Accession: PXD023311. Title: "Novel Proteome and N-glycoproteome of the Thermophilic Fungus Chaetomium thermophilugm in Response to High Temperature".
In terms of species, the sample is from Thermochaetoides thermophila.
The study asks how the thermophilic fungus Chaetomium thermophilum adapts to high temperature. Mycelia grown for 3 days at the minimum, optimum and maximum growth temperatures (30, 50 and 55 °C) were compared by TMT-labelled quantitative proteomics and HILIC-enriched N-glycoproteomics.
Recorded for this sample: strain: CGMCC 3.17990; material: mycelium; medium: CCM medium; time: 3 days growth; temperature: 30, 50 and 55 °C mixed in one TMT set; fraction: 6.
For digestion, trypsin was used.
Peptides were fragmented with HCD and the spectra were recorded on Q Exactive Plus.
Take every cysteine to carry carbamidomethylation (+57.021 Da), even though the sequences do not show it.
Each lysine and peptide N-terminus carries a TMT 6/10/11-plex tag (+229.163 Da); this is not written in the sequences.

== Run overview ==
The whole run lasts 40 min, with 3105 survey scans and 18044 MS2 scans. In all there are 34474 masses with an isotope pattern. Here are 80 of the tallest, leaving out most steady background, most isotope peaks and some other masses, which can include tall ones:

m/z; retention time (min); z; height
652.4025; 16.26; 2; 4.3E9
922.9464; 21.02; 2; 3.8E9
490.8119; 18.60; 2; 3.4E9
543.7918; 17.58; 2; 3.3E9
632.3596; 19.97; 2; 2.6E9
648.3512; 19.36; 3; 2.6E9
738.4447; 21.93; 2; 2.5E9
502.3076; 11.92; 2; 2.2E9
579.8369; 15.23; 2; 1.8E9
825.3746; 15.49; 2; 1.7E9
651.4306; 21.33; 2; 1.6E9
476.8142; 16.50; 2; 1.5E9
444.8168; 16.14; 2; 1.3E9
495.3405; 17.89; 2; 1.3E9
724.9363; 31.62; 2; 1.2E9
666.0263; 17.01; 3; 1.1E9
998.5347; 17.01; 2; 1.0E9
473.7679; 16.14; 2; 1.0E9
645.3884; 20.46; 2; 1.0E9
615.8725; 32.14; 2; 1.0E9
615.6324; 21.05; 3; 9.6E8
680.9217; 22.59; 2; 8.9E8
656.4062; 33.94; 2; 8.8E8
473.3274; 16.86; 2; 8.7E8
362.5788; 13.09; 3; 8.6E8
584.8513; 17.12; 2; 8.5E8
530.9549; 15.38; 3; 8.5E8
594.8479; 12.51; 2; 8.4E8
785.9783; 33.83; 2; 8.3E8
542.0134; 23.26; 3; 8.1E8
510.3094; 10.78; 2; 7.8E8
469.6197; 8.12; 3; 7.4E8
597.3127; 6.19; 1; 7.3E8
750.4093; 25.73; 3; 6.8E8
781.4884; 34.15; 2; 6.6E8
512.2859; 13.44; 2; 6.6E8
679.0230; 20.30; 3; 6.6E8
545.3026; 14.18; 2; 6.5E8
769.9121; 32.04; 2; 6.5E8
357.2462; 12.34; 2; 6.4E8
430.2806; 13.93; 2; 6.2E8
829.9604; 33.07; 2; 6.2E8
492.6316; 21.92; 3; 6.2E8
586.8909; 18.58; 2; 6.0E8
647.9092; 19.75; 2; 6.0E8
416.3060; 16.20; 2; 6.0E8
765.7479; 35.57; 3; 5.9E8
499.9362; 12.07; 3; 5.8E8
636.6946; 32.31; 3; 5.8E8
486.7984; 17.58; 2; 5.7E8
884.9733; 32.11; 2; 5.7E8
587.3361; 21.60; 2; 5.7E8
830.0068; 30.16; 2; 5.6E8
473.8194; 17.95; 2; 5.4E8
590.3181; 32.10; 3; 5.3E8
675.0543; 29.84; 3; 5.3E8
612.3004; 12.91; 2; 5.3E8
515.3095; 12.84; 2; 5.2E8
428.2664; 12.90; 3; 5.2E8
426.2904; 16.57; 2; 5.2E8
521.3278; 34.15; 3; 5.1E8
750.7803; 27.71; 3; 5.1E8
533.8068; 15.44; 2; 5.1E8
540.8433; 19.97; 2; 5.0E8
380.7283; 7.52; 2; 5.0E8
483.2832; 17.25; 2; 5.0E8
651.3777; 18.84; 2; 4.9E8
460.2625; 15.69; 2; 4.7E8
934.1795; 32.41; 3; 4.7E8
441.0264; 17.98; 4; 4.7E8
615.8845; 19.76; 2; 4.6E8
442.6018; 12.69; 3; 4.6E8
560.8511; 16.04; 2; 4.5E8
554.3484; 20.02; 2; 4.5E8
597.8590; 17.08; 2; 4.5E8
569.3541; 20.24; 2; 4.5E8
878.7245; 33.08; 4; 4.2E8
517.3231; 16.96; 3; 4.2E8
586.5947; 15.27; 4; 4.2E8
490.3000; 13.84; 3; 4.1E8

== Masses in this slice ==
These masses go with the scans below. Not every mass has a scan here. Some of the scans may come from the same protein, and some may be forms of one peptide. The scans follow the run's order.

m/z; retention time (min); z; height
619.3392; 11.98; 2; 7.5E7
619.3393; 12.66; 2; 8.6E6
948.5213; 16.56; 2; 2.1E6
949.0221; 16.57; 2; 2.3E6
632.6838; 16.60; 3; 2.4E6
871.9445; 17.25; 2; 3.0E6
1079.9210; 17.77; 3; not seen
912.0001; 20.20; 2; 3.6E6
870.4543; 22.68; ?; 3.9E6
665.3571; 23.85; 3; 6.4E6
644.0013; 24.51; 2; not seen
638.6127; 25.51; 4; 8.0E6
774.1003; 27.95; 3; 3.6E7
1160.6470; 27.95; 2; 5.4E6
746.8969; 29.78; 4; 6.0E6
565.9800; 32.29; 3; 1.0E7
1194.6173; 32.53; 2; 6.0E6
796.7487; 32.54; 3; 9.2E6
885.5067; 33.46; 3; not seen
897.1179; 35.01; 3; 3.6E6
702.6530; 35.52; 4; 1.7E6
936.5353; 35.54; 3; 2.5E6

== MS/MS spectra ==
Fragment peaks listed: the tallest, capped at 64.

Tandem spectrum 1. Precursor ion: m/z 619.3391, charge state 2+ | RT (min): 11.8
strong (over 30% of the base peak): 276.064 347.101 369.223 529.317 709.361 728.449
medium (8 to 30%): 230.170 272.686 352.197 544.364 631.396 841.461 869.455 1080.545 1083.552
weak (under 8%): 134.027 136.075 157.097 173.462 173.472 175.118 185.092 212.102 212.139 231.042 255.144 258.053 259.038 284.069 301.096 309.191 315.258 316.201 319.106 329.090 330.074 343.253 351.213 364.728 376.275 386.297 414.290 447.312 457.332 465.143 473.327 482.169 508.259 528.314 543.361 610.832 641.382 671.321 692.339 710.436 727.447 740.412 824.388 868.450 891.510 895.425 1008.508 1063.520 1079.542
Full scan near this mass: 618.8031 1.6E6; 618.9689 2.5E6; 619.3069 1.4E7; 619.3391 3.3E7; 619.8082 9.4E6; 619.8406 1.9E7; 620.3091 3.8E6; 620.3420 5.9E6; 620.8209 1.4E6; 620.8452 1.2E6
Possible peptides:
1. LADPNEPPR [0.99]
From: PH domain-containing protein (CTHT_0043960, G0S8Z2, Chaetomium thermophilum)
Fragment ions:
* 175.118 = y1 +R
* 369.223 = y3 +PP
* 709.361 = y6 +PNE
* 824.388 = y7 +D
* 895.425 = y8 +A
* 343.253 = b1 +L
* 414.290 = b2 +A
* 529.317 = b3 +D
* 740.412 = b5 +PN
* 869.455 = b6 +E
* 255.144 = y2-NH3
* 351.213 = y3-H2O
* 352.197 = y3-NH3
* 692.339 = y6-NH3
* 315.258 = a1
* 386.297 = a2
* 841.461 = a6
* 610.832 = precursor-NH3²⁺
* 212.102 = int. PN
* 230.170 = tag ion

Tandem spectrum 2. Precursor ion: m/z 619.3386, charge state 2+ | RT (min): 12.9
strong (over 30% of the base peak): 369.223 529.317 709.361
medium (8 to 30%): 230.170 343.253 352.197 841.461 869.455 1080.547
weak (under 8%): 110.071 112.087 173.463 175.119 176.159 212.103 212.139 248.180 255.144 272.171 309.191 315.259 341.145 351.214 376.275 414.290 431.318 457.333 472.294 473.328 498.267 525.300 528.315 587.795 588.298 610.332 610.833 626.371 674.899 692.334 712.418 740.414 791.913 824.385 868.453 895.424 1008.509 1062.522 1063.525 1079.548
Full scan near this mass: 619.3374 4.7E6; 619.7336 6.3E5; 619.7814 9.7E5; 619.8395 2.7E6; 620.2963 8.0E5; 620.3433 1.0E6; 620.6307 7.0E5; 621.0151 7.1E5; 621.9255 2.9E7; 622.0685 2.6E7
The same precursor as scan 1. Recurring here: that scan's b3, b5, b6, y1, y3, y6, y7 and y8.
Possible peptides:
1. LADPNEPPR [0.99]
From: PH domain-containing protein (CTHT_0043960, G0S8Z2, Chaetomium thermophilum)
Fragment ions:
* 175.119 = y1 +R
* 272.171 = y2 +P
* 369.223 = y3 +P
* 498.267 = y4 +E
* 709.361 = y6 +PN
* 824.385 = y7 +D
* 895.424 = y8 +A
* 343.253 = b1 +L
* 414.290 = b2 +A
* 529.317 = b3 +D
* 626.371 = b4 +P
* 740.414 = b5 +N
* 869.455 = b6 +E
* 255.144 = y2-NH3
* 351.214 = y3-H2O
* 352.197 = y3-NH3
* 692.334 = y6-NH3
* 315.259 = a1
* 712.418 = a5
* 841.461 = a6
* 610.332 = precursor-H2O²⁺
* 212.103 = int. PN
* 341.145 = int. PNE
* 112.087 = imm. R-NH3
* 230.170 = tag ion
* 610.833 = precursor-H2O²⁺ M+1

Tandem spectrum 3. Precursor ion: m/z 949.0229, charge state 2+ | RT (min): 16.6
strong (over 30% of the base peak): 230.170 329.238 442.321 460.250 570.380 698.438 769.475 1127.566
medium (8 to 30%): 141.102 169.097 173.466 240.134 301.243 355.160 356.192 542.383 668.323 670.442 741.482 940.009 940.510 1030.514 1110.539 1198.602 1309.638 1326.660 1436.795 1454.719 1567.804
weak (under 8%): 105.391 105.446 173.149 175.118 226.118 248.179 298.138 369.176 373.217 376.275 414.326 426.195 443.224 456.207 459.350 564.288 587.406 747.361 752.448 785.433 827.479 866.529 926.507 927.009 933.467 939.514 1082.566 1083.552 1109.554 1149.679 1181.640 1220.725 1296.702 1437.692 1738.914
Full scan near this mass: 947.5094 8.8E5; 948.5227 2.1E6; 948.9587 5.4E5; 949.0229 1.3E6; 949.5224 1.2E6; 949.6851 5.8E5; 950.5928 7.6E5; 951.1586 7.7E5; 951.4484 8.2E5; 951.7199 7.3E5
Possible peptides:
1. VLQQAPPSVATDSPTR with an M+1 precursor [0.99]
From: KH RNA-binding domain-containing protein (CTHT_0029580, G0S8E3, Chaetomium thermophilum)
Fragment ions:
* 175.118 = y1 +R
* 373.217 = y3 +PT
* 460.250 = y4 +S
* 747.361 = y7 +ATD
* 933.467 = y9 +SV
* 1030.514 = y10 +P
* 1127.566 = y11 +P
* 564.288 = y11²⁺
* 1198.602 = y12 +A
* 1326.660 = y13 +Q
* 1454.719 = y14 +Q
* 1567.804 = y15 +L
* 329.238 = b1 +V
* 442.321 = b2 +L
* 570.380 = b3 +Q
* 698.438 = b4 +Q
* 769.475 = b5 +A
* 866.529 = b6 +P
* 1149.679 = b9 +PSV
* 1220.725 = b10 +A
* 1436.795 = b12 +TD
* 356.192 = y3-NH3
* 443.224 = y4-NH3
* 1109.554 = y11-H2O
* 1110.539 = y11-NH3
* 1309.638 = y13-NH3
* 1437.692 = y14-NH3
* 752.448 = b5-NH3
* 301.243 = a1
* 414.326 = a2
* 542.383 = a3
* 670.442 = a4
* 741.482 = a5
* 939.514 = precursor-H2O²⁺
* 940.009 = precursor-NH3²⁺
* 141.102 = int. AP-CO
* 169.097 = int. AP
* 230.170 = tag ion
* 940.510 = precursor-NH3²⁺ M+1

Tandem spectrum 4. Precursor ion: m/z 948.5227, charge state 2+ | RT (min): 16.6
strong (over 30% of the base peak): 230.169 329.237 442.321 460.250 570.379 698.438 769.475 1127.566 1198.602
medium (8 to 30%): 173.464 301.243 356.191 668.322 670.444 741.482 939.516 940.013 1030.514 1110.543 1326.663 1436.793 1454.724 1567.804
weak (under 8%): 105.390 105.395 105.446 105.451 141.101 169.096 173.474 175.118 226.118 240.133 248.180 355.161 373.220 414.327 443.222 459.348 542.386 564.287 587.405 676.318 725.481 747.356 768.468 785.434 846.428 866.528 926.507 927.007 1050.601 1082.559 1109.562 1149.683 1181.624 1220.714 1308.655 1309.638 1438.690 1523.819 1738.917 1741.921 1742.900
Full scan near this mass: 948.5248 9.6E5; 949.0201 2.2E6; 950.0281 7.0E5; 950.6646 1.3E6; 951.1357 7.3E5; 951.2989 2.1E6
Possible peptides:
1. VLQQAPPSVATDSPTR [0.99]
From: KH RNA-binding domain-containing protein (CTHT_0029580, G0S8E3, Chaetomium thermophilum)
Fragment ions:
* 175.118 = y1 +R
* 373.220 = y3 +PT
* 460.250 = y4 +S
* 676.318 = y6 +TD
* 747.356 = y7 +A
* 846.428 = y8 +V
* 1030.514 = y10 +PS
* 1127.566 = y11 +P
* 564.287 = y11²⁺
* 1198.602 = y12 +A
* 1326.663 = y13 +Q
* 1454.724 = y14 +Q
* 1567.804 = y15 +L
* 329.237 = b1 +V
* 442.321 = b2 +L
* 570.379 = b3 +Q
* 698.438 = b4 +Q
* 769.475 = b5 +A
* 866.528 = b6 +P
* 1149.683 = b9 +PSV
* 1220.714 = b10 +A
* 1436.793 = b12 +TD
* 1523.819 = b13 +S
* 356.191 = y3-NH3
* 443.222 = y4-NH3
* 1109.562 = y11-H2O
* 1110.543 = y11-NH3
* 1308.655 = y13-H2O
* 1309.638 = y13-NH3
* 301.243 = a1
* 414.327 = a2
* 542.386 = a3
* 670.444 = a4
* 741.482 = a5
* 939.516 = precursor-H2O²⁺
* 940.013 = precursor-NH3²⁺
* 141.101 = int. AP-CO
* 169.096 = int. AP
* 230.169 = tag ion

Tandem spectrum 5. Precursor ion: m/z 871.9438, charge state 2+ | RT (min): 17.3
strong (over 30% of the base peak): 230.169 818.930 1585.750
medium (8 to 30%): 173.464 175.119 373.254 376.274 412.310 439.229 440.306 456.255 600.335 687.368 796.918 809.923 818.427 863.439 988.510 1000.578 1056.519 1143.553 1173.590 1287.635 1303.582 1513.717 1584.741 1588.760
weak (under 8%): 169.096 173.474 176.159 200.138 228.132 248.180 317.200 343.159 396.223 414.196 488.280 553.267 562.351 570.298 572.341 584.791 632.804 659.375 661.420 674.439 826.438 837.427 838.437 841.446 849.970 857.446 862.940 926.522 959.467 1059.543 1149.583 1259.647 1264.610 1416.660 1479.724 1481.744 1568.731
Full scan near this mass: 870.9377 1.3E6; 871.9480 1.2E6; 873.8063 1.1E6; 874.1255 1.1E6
Possible peptides:
1. PICSPGFANNPPSR [0.99]
From: Methyltransferase domain-containing protein (CTHT_0068510, G0SH32, Chaetomium thermophilum)
Fragment ions:
* 175.119 = y1 +R
* 456.255 = y4 +PPS
* 570.298 = y5 +N
* 959.467 = y9
* 1056.519 = y10 +P
* 1143.553 = y11 +S
* 1303.582 = y12 +C
* 1416.660 = y13 +I
* 440.306 = b2 +PI
* 600.335 = b3 +C
* 687.368 = b4 +S
* 841.446 = b6 +PG
* 988.510 = b7 +F
* 1059.543 = b8 +A
* 1173.590 = b9 +N
* 1287.635 = b10 +N
* 1481.744 = b12 +PP
* 439.229 = y4-NH3
* 553.267 = y5-NH3
* 412.310 = a2
* 572.341 = a3
* 659.375 = a4
* 862.940 = precursor-H2O²⁺
* 230.169 = tag ion

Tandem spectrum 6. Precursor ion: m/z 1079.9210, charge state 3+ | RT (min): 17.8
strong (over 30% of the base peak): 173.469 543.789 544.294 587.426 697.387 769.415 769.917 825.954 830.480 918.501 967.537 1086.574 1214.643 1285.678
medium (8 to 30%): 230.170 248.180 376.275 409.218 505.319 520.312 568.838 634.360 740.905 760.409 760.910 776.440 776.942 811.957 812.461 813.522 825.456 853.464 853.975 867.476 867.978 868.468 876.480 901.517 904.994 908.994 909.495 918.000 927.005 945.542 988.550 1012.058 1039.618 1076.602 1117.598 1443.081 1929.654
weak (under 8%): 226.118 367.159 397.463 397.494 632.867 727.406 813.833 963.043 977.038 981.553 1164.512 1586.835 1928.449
Possible peptides:
1. KPEPEPQESGITTVAPESAPVEEK with an M+1 precursor [0.99]
From: PH domain-containing protein (CTHT_0043960, G0S8Z2, Chaetomium thermophilum)
Fragment ions:
* 376.275 = y1 +K
* 505.319 = y2 +E
* 634.360 = y3 +E
* 830.480 = y5 +PV
* 901.517 = y6 +A
* 988.550 = y7 +S
* 1117.598 = y8 +E
* 1214.643 = y9 +P
* 1285.678 = y10 +A
* 1586.835 = y13 +TTV
* 587.426 = b1 +K
* 813.522 = b3 +PE
* 1039.618 = b5 +PE
* 520.312 = b5²⁺
* 568.838 = b6²⁺ +P
* 632.867 = b7²⁺ +Q
* 697.387 = b8²⁺ +E
* 740.905 = b9²⁺ +S
* 769.415 = b10²⁺ +G
* 825.954 = b11²⁺ +I
* 876.480 = b12²⁺ +T
* 927.005 = b13²⁺ +T
* 1012.058 = b15²⁺ +VA
* 760.409 = b10-H2O²⁺
* 867.476 = b12-H2O²⁺
* 918.000 = b13-H2O²⁺
* 967.537 = b14-H2O²⁺
* 226.118 = int. PQ
* 230.170 = tag ion
* 760.910 = b10-H2O²⁺ M+1
* 769.917 = b10²⁺ M+1
* 867.978 = b12-H2O²⁺ M+1
* 918.501 = b13-H2O²⁺ M+1

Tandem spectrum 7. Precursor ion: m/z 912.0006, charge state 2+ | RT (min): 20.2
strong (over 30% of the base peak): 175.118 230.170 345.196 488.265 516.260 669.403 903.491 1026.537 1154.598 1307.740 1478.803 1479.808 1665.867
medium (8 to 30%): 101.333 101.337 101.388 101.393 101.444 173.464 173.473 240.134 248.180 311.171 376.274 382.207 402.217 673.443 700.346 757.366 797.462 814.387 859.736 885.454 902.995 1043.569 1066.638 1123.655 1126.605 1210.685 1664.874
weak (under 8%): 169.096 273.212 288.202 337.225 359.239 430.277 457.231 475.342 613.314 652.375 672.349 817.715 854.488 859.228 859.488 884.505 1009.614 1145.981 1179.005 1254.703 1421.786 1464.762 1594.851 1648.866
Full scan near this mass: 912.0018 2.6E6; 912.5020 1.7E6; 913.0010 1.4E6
Possible peptides:
1. DGNPSGGVLQPAAAALR [0.99]
From: Methyltransferase domain-containing protein (CTHT_0068510, G0SH32, Chaetomium thermophilum)
Fragment ions:
* 175.118 = y1 +R
* 288.202 = y2 +L
* 359.239 = y3 +A
* 430.277 = y4 +A
* 669.403 = y7 +PAA
* 797.462 = y8 +Q
* 1009.614 = y10 +VL
* 1066.638 = y11 +G
* 1123.655 = y12 +G
* 1210.685 = y13 +S
* 1307.740 = y14 +P
* 1421.786 = y15 +N
* 1478.803 = y16 +G
* 345.196 = b1 +D
* 402.217 = b2 +G
* 516.260 = b3 +N
* 613.314 = b4 +P
* 700.346 = b5 +S
* 757.366 = b6 +G
* 814.387 = b7 +G
* 1026.537 = b9 +VL
* 1154.598 = b10 +Q
* 1464.762 = b14
* 652.375 = y7-NH3
* 488.265 = a3
* 672.349 = a5
* 1126.605 = a10
* 902.995 = precursor-H2O²⁺
* 903.491 = precursor-NH3²⁺
* 169.096 = int. PA
* 240.134 = int. PAA
* 311.171 = int. PAAA
* 382.207 = int. PAAAA
* 230.170 = tag ion
* 1479.808 = y16 M+1

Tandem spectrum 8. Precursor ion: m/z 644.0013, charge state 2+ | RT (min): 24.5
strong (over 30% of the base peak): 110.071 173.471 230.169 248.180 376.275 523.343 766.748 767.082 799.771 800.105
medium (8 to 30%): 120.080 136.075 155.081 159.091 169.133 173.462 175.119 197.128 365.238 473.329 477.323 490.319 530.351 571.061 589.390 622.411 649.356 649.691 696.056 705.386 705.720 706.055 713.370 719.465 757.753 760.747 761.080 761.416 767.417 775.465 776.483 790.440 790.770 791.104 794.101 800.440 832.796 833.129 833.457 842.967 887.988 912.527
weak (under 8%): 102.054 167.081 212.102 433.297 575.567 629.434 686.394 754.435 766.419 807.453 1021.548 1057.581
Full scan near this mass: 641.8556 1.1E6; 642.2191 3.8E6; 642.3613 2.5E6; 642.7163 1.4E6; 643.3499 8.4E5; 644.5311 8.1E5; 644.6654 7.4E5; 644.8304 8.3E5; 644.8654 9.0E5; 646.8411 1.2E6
Possible peptides: not identified

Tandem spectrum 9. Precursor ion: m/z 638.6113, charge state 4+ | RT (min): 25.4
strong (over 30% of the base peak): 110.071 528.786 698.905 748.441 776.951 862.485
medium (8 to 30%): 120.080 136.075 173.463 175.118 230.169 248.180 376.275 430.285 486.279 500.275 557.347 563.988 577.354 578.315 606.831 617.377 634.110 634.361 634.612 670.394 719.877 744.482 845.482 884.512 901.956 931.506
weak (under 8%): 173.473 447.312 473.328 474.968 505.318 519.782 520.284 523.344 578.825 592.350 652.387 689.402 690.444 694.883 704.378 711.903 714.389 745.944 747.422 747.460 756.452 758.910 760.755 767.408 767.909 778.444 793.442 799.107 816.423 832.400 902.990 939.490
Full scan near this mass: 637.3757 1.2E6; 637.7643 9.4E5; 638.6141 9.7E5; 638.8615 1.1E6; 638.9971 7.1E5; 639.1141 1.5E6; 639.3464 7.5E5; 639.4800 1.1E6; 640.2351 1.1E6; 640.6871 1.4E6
Possible peptides:
1. TVFLGDHGVGPELVQRPFVVR [0.99]
From: Methyltransferase domain-containing protein (CTHT_0068510, G0SH32, Chaetomium thermophilum)
Fragment ions:
* 175.118 = y1 +R
* 617.377 = y5
* 557.347 = y9²⁺
* 670.394 = y11²⁺ +PE
* 698.905 = y12²⁺ +G
* 748.441 = y13²⁺ +V
* 776.951 = y14²⁺ +G
* 845.482 = y15²⁺ +H
* 563.988 = y15³⁺
* 902.990 = y16²⁺ +D
* 931.506 = y17²⁺ +G
* 430.285 = b2 +TV
* 577.354 = b3 +F
* 690.444 = b4 +L
* 747.460 = b5 +G
* 862.485 = b6 +D
* 500.275 = b7²⁺ +H
* 528.786 = b8²⁺ +G
* 578.315 = b9²⁺ +V
* 606.831 = b10²⁺ +G
* 719.877 = b12²⁺ +PE
* 756.452 = y6-NH3
* 884.512 = y7-NH3
* 519.782 = b8-H2O²⁺
* 767.408 = b13-H2O²⁺
* 634.110 = precursor-H2O⁴⁺
* 634.361 = precursor-NH3⁴⁺
* 110.071 = imm. H
* 120.080 = imm. F
* 230.169 = tag ion
* 520.284 = b8-H2O²⁺ M+1
* 634.612 = precursor-NH3⁴⁺ M+1
* 767.909 = b13-H2O²⁺ M+1

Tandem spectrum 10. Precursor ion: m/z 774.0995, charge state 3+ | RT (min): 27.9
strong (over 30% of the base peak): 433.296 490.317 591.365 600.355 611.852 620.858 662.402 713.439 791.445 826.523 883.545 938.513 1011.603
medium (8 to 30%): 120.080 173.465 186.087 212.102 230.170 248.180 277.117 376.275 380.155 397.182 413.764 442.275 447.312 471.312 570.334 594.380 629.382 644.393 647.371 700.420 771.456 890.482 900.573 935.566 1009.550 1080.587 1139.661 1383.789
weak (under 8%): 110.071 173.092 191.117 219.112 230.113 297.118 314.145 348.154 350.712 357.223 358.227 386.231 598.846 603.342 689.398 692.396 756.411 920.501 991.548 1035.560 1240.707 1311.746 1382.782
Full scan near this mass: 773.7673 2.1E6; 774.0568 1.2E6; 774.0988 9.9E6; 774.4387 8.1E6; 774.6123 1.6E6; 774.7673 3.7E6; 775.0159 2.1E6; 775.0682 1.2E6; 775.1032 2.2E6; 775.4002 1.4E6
Possible peptides:
1. QIELLGQQTAAFEATGGK [0.99]
From: PH domain-containing protein (CTHT_0043960, G0S8Z2, Chaetomium thermophilum)
Fragment ions:
* 376.275 = y1 +K
* 433.296 = y2 +G
* 490.317 = y3 +G
* 591.365 = y4 +T
* 662.402 = y5 +A
* 791.445 = y6 +E
* 938.513 = y7 +F
* 1009.550 = y8 +A
* 1080.587 = y9 +A
* 358.227 = b1 +Q
* 471.312 = b2 +I
* 600.355 = b3 +E
* 713.439 = b4 +L
* 826.523 = b5 +L
* 883.545 = b6 +G
* 1011.603 = b7 +Q
* 1139.661 = b8 +Q
* 1240.707 = b9 +T
* 1311.746 = b10 +A
* 1382.782 = b11 +A
* 644.393 = y5-H2O
* 920.501 = y7-H2O
* 991.548 = y8-H2O
* 173.092 = int. TA
* 186.087 = int. GQ
* 191.117 = int. AF-CO
* 212.102 = int. QT-H2O
* 219.112 = int. AF
* 230.113 = int. QT
* 277.117 = int. FE
* 314.145 = int. GQQ
* 348.154 = int. AFE
* 120.080 = imm. F
* 230.170 = tag ion
* 1383.789 = b11 M+1

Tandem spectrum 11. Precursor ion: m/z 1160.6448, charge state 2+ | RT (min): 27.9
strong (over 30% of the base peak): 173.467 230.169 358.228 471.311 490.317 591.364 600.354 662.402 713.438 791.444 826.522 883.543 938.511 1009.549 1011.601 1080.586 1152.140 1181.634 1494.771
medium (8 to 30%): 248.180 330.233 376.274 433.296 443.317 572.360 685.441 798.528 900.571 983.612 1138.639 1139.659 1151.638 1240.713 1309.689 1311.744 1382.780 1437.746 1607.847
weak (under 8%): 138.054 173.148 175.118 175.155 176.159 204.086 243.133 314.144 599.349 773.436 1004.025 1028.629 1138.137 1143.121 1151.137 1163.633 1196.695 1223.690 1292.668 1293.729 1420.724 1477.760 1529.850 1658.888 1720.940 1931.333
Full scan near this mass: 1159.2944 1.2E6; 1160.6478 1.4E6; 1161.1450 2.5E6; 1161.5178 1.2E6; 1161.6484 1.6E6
The same neutral mass as scan 10, at another charge and at about the same time. The peaks in common include that scan's y2, y3, y4, y5, y6, y7, y8 and y9.
Possible peptides:
1. QIELLGQQTAAFEATGGK [0.99]
From: PH domain-containing protein (CTHT_0043960, G0S8Z2, Chaetomium thermophilum)
Fragment ions:
* 376.274 = y1 +K
* 433.296 = y2 +G
* 490.317 = y3 +G
* 591.364 = y4 +T
* 662.402 = y5 +A
* 791.444 = y6 +E
* 938.511 = y7 +F
* 1009.549 = y8 +A
* 1080.586 = y9 +A
* 1181.634 = y10 +T
* 1309.689 = y11 +Q
* 1437.746 = y12 +Q
* 1494.771 = y13 +G
* 1607.847 = y14 +L
* 1720.940 = y15 +L
* 358.228 = b1 +Q
* 471.311 = b2 +I
* 600.354 = b3 +E
* 713.438 = b4 +L
* 826.522 = b5 +L
* 883.543 = b6 +G
* 1011.601 = b7 +Q
* 1139.659 = b8 +Q
* 1240.713 = b9 +T
* 1311.744 = b10 +A
* 1382.780 = b11 +A
* 1529.850 = b12 +F
* 1658.888 = b13 +E
* 773.436 = y6-H2O
* 1292.668 = y11-NH3
* 1420.724 = y12-NH3
* 1223.690 = b9-NH3
* 1293.729 = b10-H2O
* 330.233 = a1
* 443.317 = a2
* 572.360 = a3
* 685.441 = a4
* 798.528 = a5
* 983.612 = a7
* 1151.638 = precursor-H2O²⁺
* 1152.140 = precursor-NH3²⁺
* 243.133 = int. IE
* 314.144 = int. GQQ
* 230.169 = tag ion

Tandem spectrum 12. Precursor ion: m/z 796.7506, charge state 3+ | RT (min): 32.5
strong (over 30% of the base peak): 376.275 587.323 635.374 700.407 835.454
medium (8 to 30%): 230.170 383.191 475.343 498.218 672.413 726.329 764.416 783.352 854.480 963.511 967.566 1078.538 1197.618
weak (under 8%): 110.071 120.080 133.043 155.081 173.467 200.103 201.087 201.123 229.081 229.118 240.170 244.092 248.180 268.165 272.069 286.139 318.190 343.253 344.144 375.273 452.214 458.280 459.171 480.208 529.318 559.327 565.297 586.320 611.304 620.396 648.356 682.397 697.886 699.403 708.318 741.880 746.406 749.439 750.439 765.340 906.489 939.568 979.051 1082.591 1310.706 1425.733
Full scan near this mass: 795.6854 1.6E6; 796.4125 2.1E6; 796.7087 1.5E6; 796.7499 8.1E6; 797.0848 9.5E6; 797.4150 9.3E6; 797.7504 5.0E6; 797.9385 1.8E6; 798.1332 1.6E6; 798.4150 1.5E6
Possible peptides:
1. IDEIPGLDDLDGAAECVK [0.99]
From: Infection structure specific protein (CTHT_0035400, G0S6S2, Chaetomium thermophilum)
Fragment ions:
* 376.275 = y1 +K
* 475.343 = y2 +V
* 635.374 = y3 +C
* 318.190 = y3²⁺
* 764.416 = y4 +E
* 835.454 = y5 +A
* 906.489 = y6 +A
* 963.511 = y7 +G
* 1078.538 = y8 +D
* 343.253 = b1 +I
* 458.280 = b2 +D
* 587.323 = b3 +E
* 700.407 = b4 +I
* 854.480 = b6 +PG
* 967.566 = b7 +L
* 1082.591 = b8 +D
* 1197.618 = b9 +D
* 1310.706 = b10 +L
* 1425.733 = b11 +D
* 746.406 = y4-H2O
* 682.397 = b4-H2O
* 559.327 = a3
* 672.413 = a4
* 939.568 = a7
* 155.081 = int. PG
* 200.103 = int. GAA
* 201.087 = int. AE
* 201.123 = int. LD-CO
* 229.118 = int. LD
* 244.092 = int. DGA
* 268.165 = int. IPG
* 286.139 = int. GLD
* 344.144 = int. LDD
* 383.191 = int. PGLD
* 459.171 = int. DDLD
* 498.218 = int. PGLDD
* 611.304 = int. PGLDDL
* 133.043 = imm. C(cam)
* 230.170 = tag ion

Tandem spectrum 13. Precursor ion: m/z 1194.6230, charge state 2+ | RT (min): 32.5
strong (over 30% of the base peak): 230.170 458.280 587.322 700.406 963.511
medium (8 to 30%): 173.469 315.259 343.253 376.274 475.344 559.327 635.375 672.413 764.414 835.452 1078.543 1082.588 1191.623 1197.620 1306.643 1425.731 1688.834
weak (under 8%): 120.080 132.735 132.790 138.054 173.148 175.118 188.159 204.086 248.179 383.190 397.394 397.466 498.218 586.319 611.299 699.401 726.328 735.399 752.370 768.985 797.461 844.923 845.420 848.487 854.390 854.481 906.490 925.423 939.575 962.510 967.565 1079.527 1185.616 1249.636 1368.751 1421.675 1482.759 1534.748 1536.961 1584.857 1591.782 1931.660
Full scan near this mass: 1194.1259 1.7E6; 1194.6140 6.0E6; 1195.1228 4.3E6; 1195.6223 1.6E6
The same neutral mass as scan 12, in a different charge state and at about the same time. Shared peaks include scan 12's y1, y2, y3, y4, y5, y6, y7 and y8.
Possible peptides:
1. IDEIPGLDDLDGAAECVK [0.99]
From: Infection structure specific protein (CTHT_0035400, G0S6S2, Chaetomium thermophilum)
Fragment ions:
* 376.274 = y1 +K
* 475.344 = y2 +V
* 635.375 = y3 +C
* 764.414 = y4 +E
* 835.452 = y5 +A
* 906.490 = y6 +A
* 963.511 = y7 +G
* 1078.543 = y8 +D
* 1191.623 = y9 +L
* 1306.643 = y10 +D
* 1421.675 = y11 +D
* 1534.748 = y12 +L
* 1591.782 = y13 +G
* 1688.834 = y14 +P
* 844.923 = y14²⁺
* 343.253 = b1 +I
* 458.280 = b2 +D
* 587.322 = b3 +E
* 700.406 = b4 +I
* 797.461 = b5 +P
* 854.481 = b6 +G
* 967.565 = b7 +L
* 1082.588 = b8 +D
* 1197.620 = b9 +D
* 1425.731 = b11 +LD
* 1482.759 = b12 +G
* 315.259 = a1
* 559.327 = a3
* 672.413 = a4
* 939.575 = a7
* 1185.616 = precursor-H2O²⁺
* 383.190 = int. PGLD
* 498.218 = int. PGLDD
* 611.299 = int. PGLDDL
* 230.170 = tag ion
* 845.420 = y14²⁺ M+1

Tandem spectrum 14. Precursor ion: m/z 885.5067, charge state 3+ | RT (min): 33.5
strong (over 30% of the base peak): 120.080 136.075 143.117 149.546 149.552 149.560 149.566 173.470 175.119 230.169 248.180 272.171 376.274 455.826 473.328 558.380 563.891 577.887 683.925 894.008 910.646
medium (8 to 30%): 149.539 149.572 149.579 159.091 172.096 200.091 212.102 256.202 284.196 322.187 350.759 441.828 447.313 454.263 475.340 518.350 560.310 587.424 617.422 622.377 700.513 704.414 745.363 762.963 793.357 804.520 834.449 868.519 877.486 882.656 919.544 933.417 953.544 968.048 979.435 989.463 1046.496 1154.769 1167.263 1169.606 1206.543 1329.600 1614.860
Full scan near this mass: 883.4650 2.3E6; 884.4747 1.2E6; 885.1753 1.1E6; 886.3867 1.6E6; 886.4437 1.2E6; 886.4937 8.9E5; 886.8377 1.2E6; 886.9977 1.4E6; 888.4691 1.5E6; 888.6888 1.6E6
Possible peptides:
1. KLPLPFPDASFDFVM(ox)VK [0.99]
From: Methyltransferase domain-containing protein (CTHT_0068510, G0SH32, Chaetomium thermophilum)
Fragment ions:
* 376.274 = y1 +K
* 475.340 = y2 +V
* 622.377 = y3 +M(ox)
* 868.519 = y5 +FV
* 587.424 = b1 +K
* 700.513 = b2 +L
* 350.759 = b2²⁺
* 910.646 = b4 +PL
* 455.826 = b4²⁺
* 1154.769 = b6 +PF
* 577.887 = b6²⁺
* 683.925 = b8²⁺ +PD
* 762.963 = b10²⁺ +AS
* 894.008 = b12²⁺ +FD
* 558.380 = y3-CH4SO
* 704.414 = y4-NH3
* 804.520 = y5-CH4SO
* 919.544 = y6-CH4SO
* 447.313 = b4-NH3²⁺
* 882.656 = a4
* 120.080 = imm. F
* 230.169 = tag ion

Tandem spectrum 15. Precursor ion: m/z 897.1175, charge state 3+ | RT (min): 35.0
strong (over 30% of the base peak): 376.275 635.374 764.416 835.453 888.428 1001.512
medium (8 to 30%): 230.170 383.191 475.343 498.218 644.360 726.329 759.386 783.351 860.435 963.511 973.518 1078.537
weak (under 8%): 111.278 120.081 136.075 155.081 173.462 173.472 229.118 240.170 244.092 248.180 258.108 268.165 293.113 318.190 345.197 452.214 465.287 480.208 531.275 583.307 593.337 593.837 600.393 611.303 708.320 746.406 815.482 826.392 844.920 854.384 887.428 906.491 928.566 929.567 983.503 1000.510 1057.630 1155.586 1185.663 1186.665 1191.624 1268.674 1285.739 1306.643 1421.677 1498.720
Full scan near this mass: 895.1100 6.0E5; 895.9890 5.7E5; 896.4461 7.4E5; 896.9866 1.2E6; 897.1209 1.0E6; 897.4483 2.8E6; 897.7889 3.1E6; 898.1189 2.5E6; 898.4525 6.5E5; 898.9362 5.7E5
Relative to scan 13, the neutral mass is about 301.10 Da heavier. Shared peaks include that scan's y5, y6, y7, y8, y9, y10, y11 and y14²⁺. Moved by the same mass: that scan's b1 to 644.360 (b3 here), b2 to 759.386 (b4 here), b3 to 888.428 (b5 here), b4 to 1001.512 (b6 here), b6 to 1155.586 (b8 here).
Possible peptides:
1. DWIDEIPGLDDLDGAAECVK [0.99]
From: Infection structure specific protein (CTHT_0035400, G0S6S2, Chaetomium thermophilum)
Fragment ions:
* 376.275 = y1 +K
* 475.343 = y2 +V
* 635.374 = y3 +C
* 318.190 = y3²⁺
* 764.416 = y4 +E
* 835.453 = y5 +A
* 906.491 = y6 +A
* 963.511 = y7 +G
* 1078.537 = y8 +D
* 1191.624 = y9 +L
* 1306.643 = y10 +D
* 1421.677 = y11 +D
* 844.920 = y14²⁺ +PGL
* 345.197 = b1 +D
* 531.275 = b2 +W
* 644.360 = b3 +I
* 759.386 = b4 +D
* 888.428 = b5 +E
* 1001.512 = b6 +I
* 1155.586 = b8 +PG
* 1268.674 = b9 +L
* 1498.720 = b11 +DD
* 746.406 = y4-H2O
* 983.503 = b6-H2O
* 860.435 = a5
* 973.518 = a6
* 155.081 = int. PG
* 229.118 = int. ID
* 244.092 = int. DGA
* 268.165 = int. IPG
* 383.191 = int. PGLD
* 498.218 = int. PGLDD
* 611.303 = int. PGLDDL
* 230.170 = tag ion

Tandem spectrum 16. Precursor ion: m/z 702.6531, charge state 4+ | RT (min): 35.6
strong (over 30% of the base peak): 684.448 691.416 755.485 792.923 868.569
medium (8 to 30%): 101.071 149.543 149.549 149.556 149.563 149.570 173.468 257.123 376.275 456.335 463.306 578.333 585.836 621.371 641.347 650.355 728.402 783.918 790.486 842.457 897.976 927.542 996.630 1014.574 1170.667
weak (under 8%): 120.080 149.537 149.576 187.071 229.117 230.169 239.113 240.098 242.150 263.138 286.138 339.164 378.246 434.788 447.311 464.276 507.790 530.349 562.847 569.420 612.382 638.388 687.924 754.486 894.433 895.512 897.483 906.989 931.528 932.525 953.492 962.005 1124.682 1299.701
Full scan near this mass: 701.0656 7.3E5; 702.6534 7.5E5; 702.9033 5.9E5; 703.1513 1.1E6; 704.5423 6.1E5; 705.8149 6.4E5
Possible peptides:
1. LLLDALQQVEGVEGVSHVIDSK [0.99]
From: Dynein heavy chain, cytoplasmic (CTHT_0038920, G0S3U5, Chaetomium thermophilum)
Fragment ions:
* 376.275 = y1 +K
* 463.306 = y2 +S
* 578.333 = y3 +D
* 691.416 = y4 +I
* 790.486 = y5 +V
* 927.542 = y6 +H
* 464.276 = y6²⁺
* 1014.574 = y7 +S
* 507.790 = y7²⁺
* 1170.667 = y9 +GV
* 585.836 = y9²⁺
* 1299.701 = y10 +E
* 650.355 = y10²⁺
* 728.402 = y12²⁺ +GV
* 792.923 = y13²⁺ +E
* 842.457 = y14²⁺ +V
* 456.335 = b2 +LL
* 569.420 = b3 +L
* 684.448 = b4 +D
* 755.485 = b5 +A
* 868.569 = b6 +L
* 996.630 = b7 +Q
* 1124.682 = b8 +Q
* 641.347 = y10-H2O²⁺
* 783.918 = y13-H2O²⁺
* 897.483 = y15-H2O²⁺
* 897.976 = y15-NH3²⁺
* 962.005 = y16-NH3²⁺
* 187.071 = int. DA
* 229.117 = int. LD
* 242.150 = int. LQ
* 257.123 = int. QQ
* 286.138 = int. VEG
* 101.071 = imm. Q
* 230.169 = tag ion

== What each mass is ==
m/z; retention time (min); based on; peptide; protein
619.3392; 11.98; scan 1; LADPNEPPR; PH domain-containing protein (G0S8Z2)
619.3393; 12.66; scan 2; LADPNEPPR; PH domain-containing protein (G0S8Z2)
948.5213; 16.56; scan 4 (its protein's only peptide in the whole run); VLQQAPPSVATDSPTR; KH RNA-binding domain-containing protein (G0S8E3) (rests on one peptide)
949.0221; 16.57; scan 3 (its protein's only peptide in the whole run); VLQQAPPSVATDSPTR with an M+1 precursor; KH RNA-binding domain-containing protein (G0S8E3) (rests on one peptide)
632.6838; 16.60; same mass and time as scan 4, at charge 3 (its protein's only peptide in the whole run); VLQQAPPSVATDSPTR; KH RNA-binding domain-containing protein (G0S8E3) (rests on one peptide)
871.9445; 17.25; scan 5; PICSPGFANNPPSR; Methyltransferase domain-containing protein (G0SH32)
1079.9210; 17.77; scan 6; KPEPEPQESGITTVAPESAPVEEK with an M+1 precursor; PH domain-containing protein (G0S8Z2)
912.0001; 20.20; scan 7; DGNPSGGVLQPAAAALR; Methyltransferase domain-containing protein (G0SH32)
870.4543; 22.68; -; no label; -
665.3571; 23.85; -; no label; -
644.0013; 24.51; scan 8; no label; -
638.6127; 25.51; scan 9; TVFLGDHGVGPELVQRPFVVR; Methyltransferase domain-containing protein (G0SH32)
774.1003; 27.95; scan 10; QIELLGQQTAAFEATGGK; PH domain-containing protein (G0S8Z2)
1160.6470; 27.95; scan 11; QIELLGQQTAAFEATGGK; PH domain-containing protein (G0S8Z2)
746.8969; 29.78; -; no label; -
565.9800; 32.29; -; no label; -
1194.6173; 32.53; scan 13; IDEIPGLDDLDGAAECVK; Infection structure specific protein (G0S6S2)
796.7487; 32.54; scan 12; IDEIPGLDDLDGAAECVK; Infection structure specific protein (G0S6S2)
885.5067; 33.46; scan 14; KLPLPFPDASFDFVM(ox)VK; Methyltransferase domain-containing protein (G0SH32)
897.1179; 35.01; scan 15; DWIDEIPGLDDLDGAAECVK; Infection structure specific protein (G0S6S2)
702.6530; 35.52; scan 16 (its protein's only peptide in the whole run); LLLDALQQVEGVEGVSHVIDSK; Dynein heavy chain, cytoplasmic (G0S3U5) (rests on one peptide)
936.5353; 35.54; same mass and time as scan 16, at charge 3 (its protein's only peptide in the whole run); LLLDALQQVEGVEGVSHVIDSK; Dynein heavy chain, cytoplasmic (G0S3U5) (rests on one peptide)

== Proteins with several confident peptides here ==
- Scans 1, 2, 6, 10 and 11: 3 peptides of PH domain-containing protein (CTHT_0043960, G0S8Z2, Chaetomium thermophilum). These scans cover residues 224-241, 340-348 and 509-532 of its 550 residues.
- Scans 5, 7, 9 and 14: 4 peptides of Methyltransferase domain-containing protein (CTHT_0068510, G0SH32, Chaetomium thermophilum). These scans cover residues 255-275, 314-327, 401-417 and 614-630 of its 692 residues.
- Scans 12, 13 and 15: 2 peptides of Infection structure specific protein (CTHT_0035400, G0S6S2, Chaetomium thermophilum). These scans cover residues 41-60 of its 205 residues.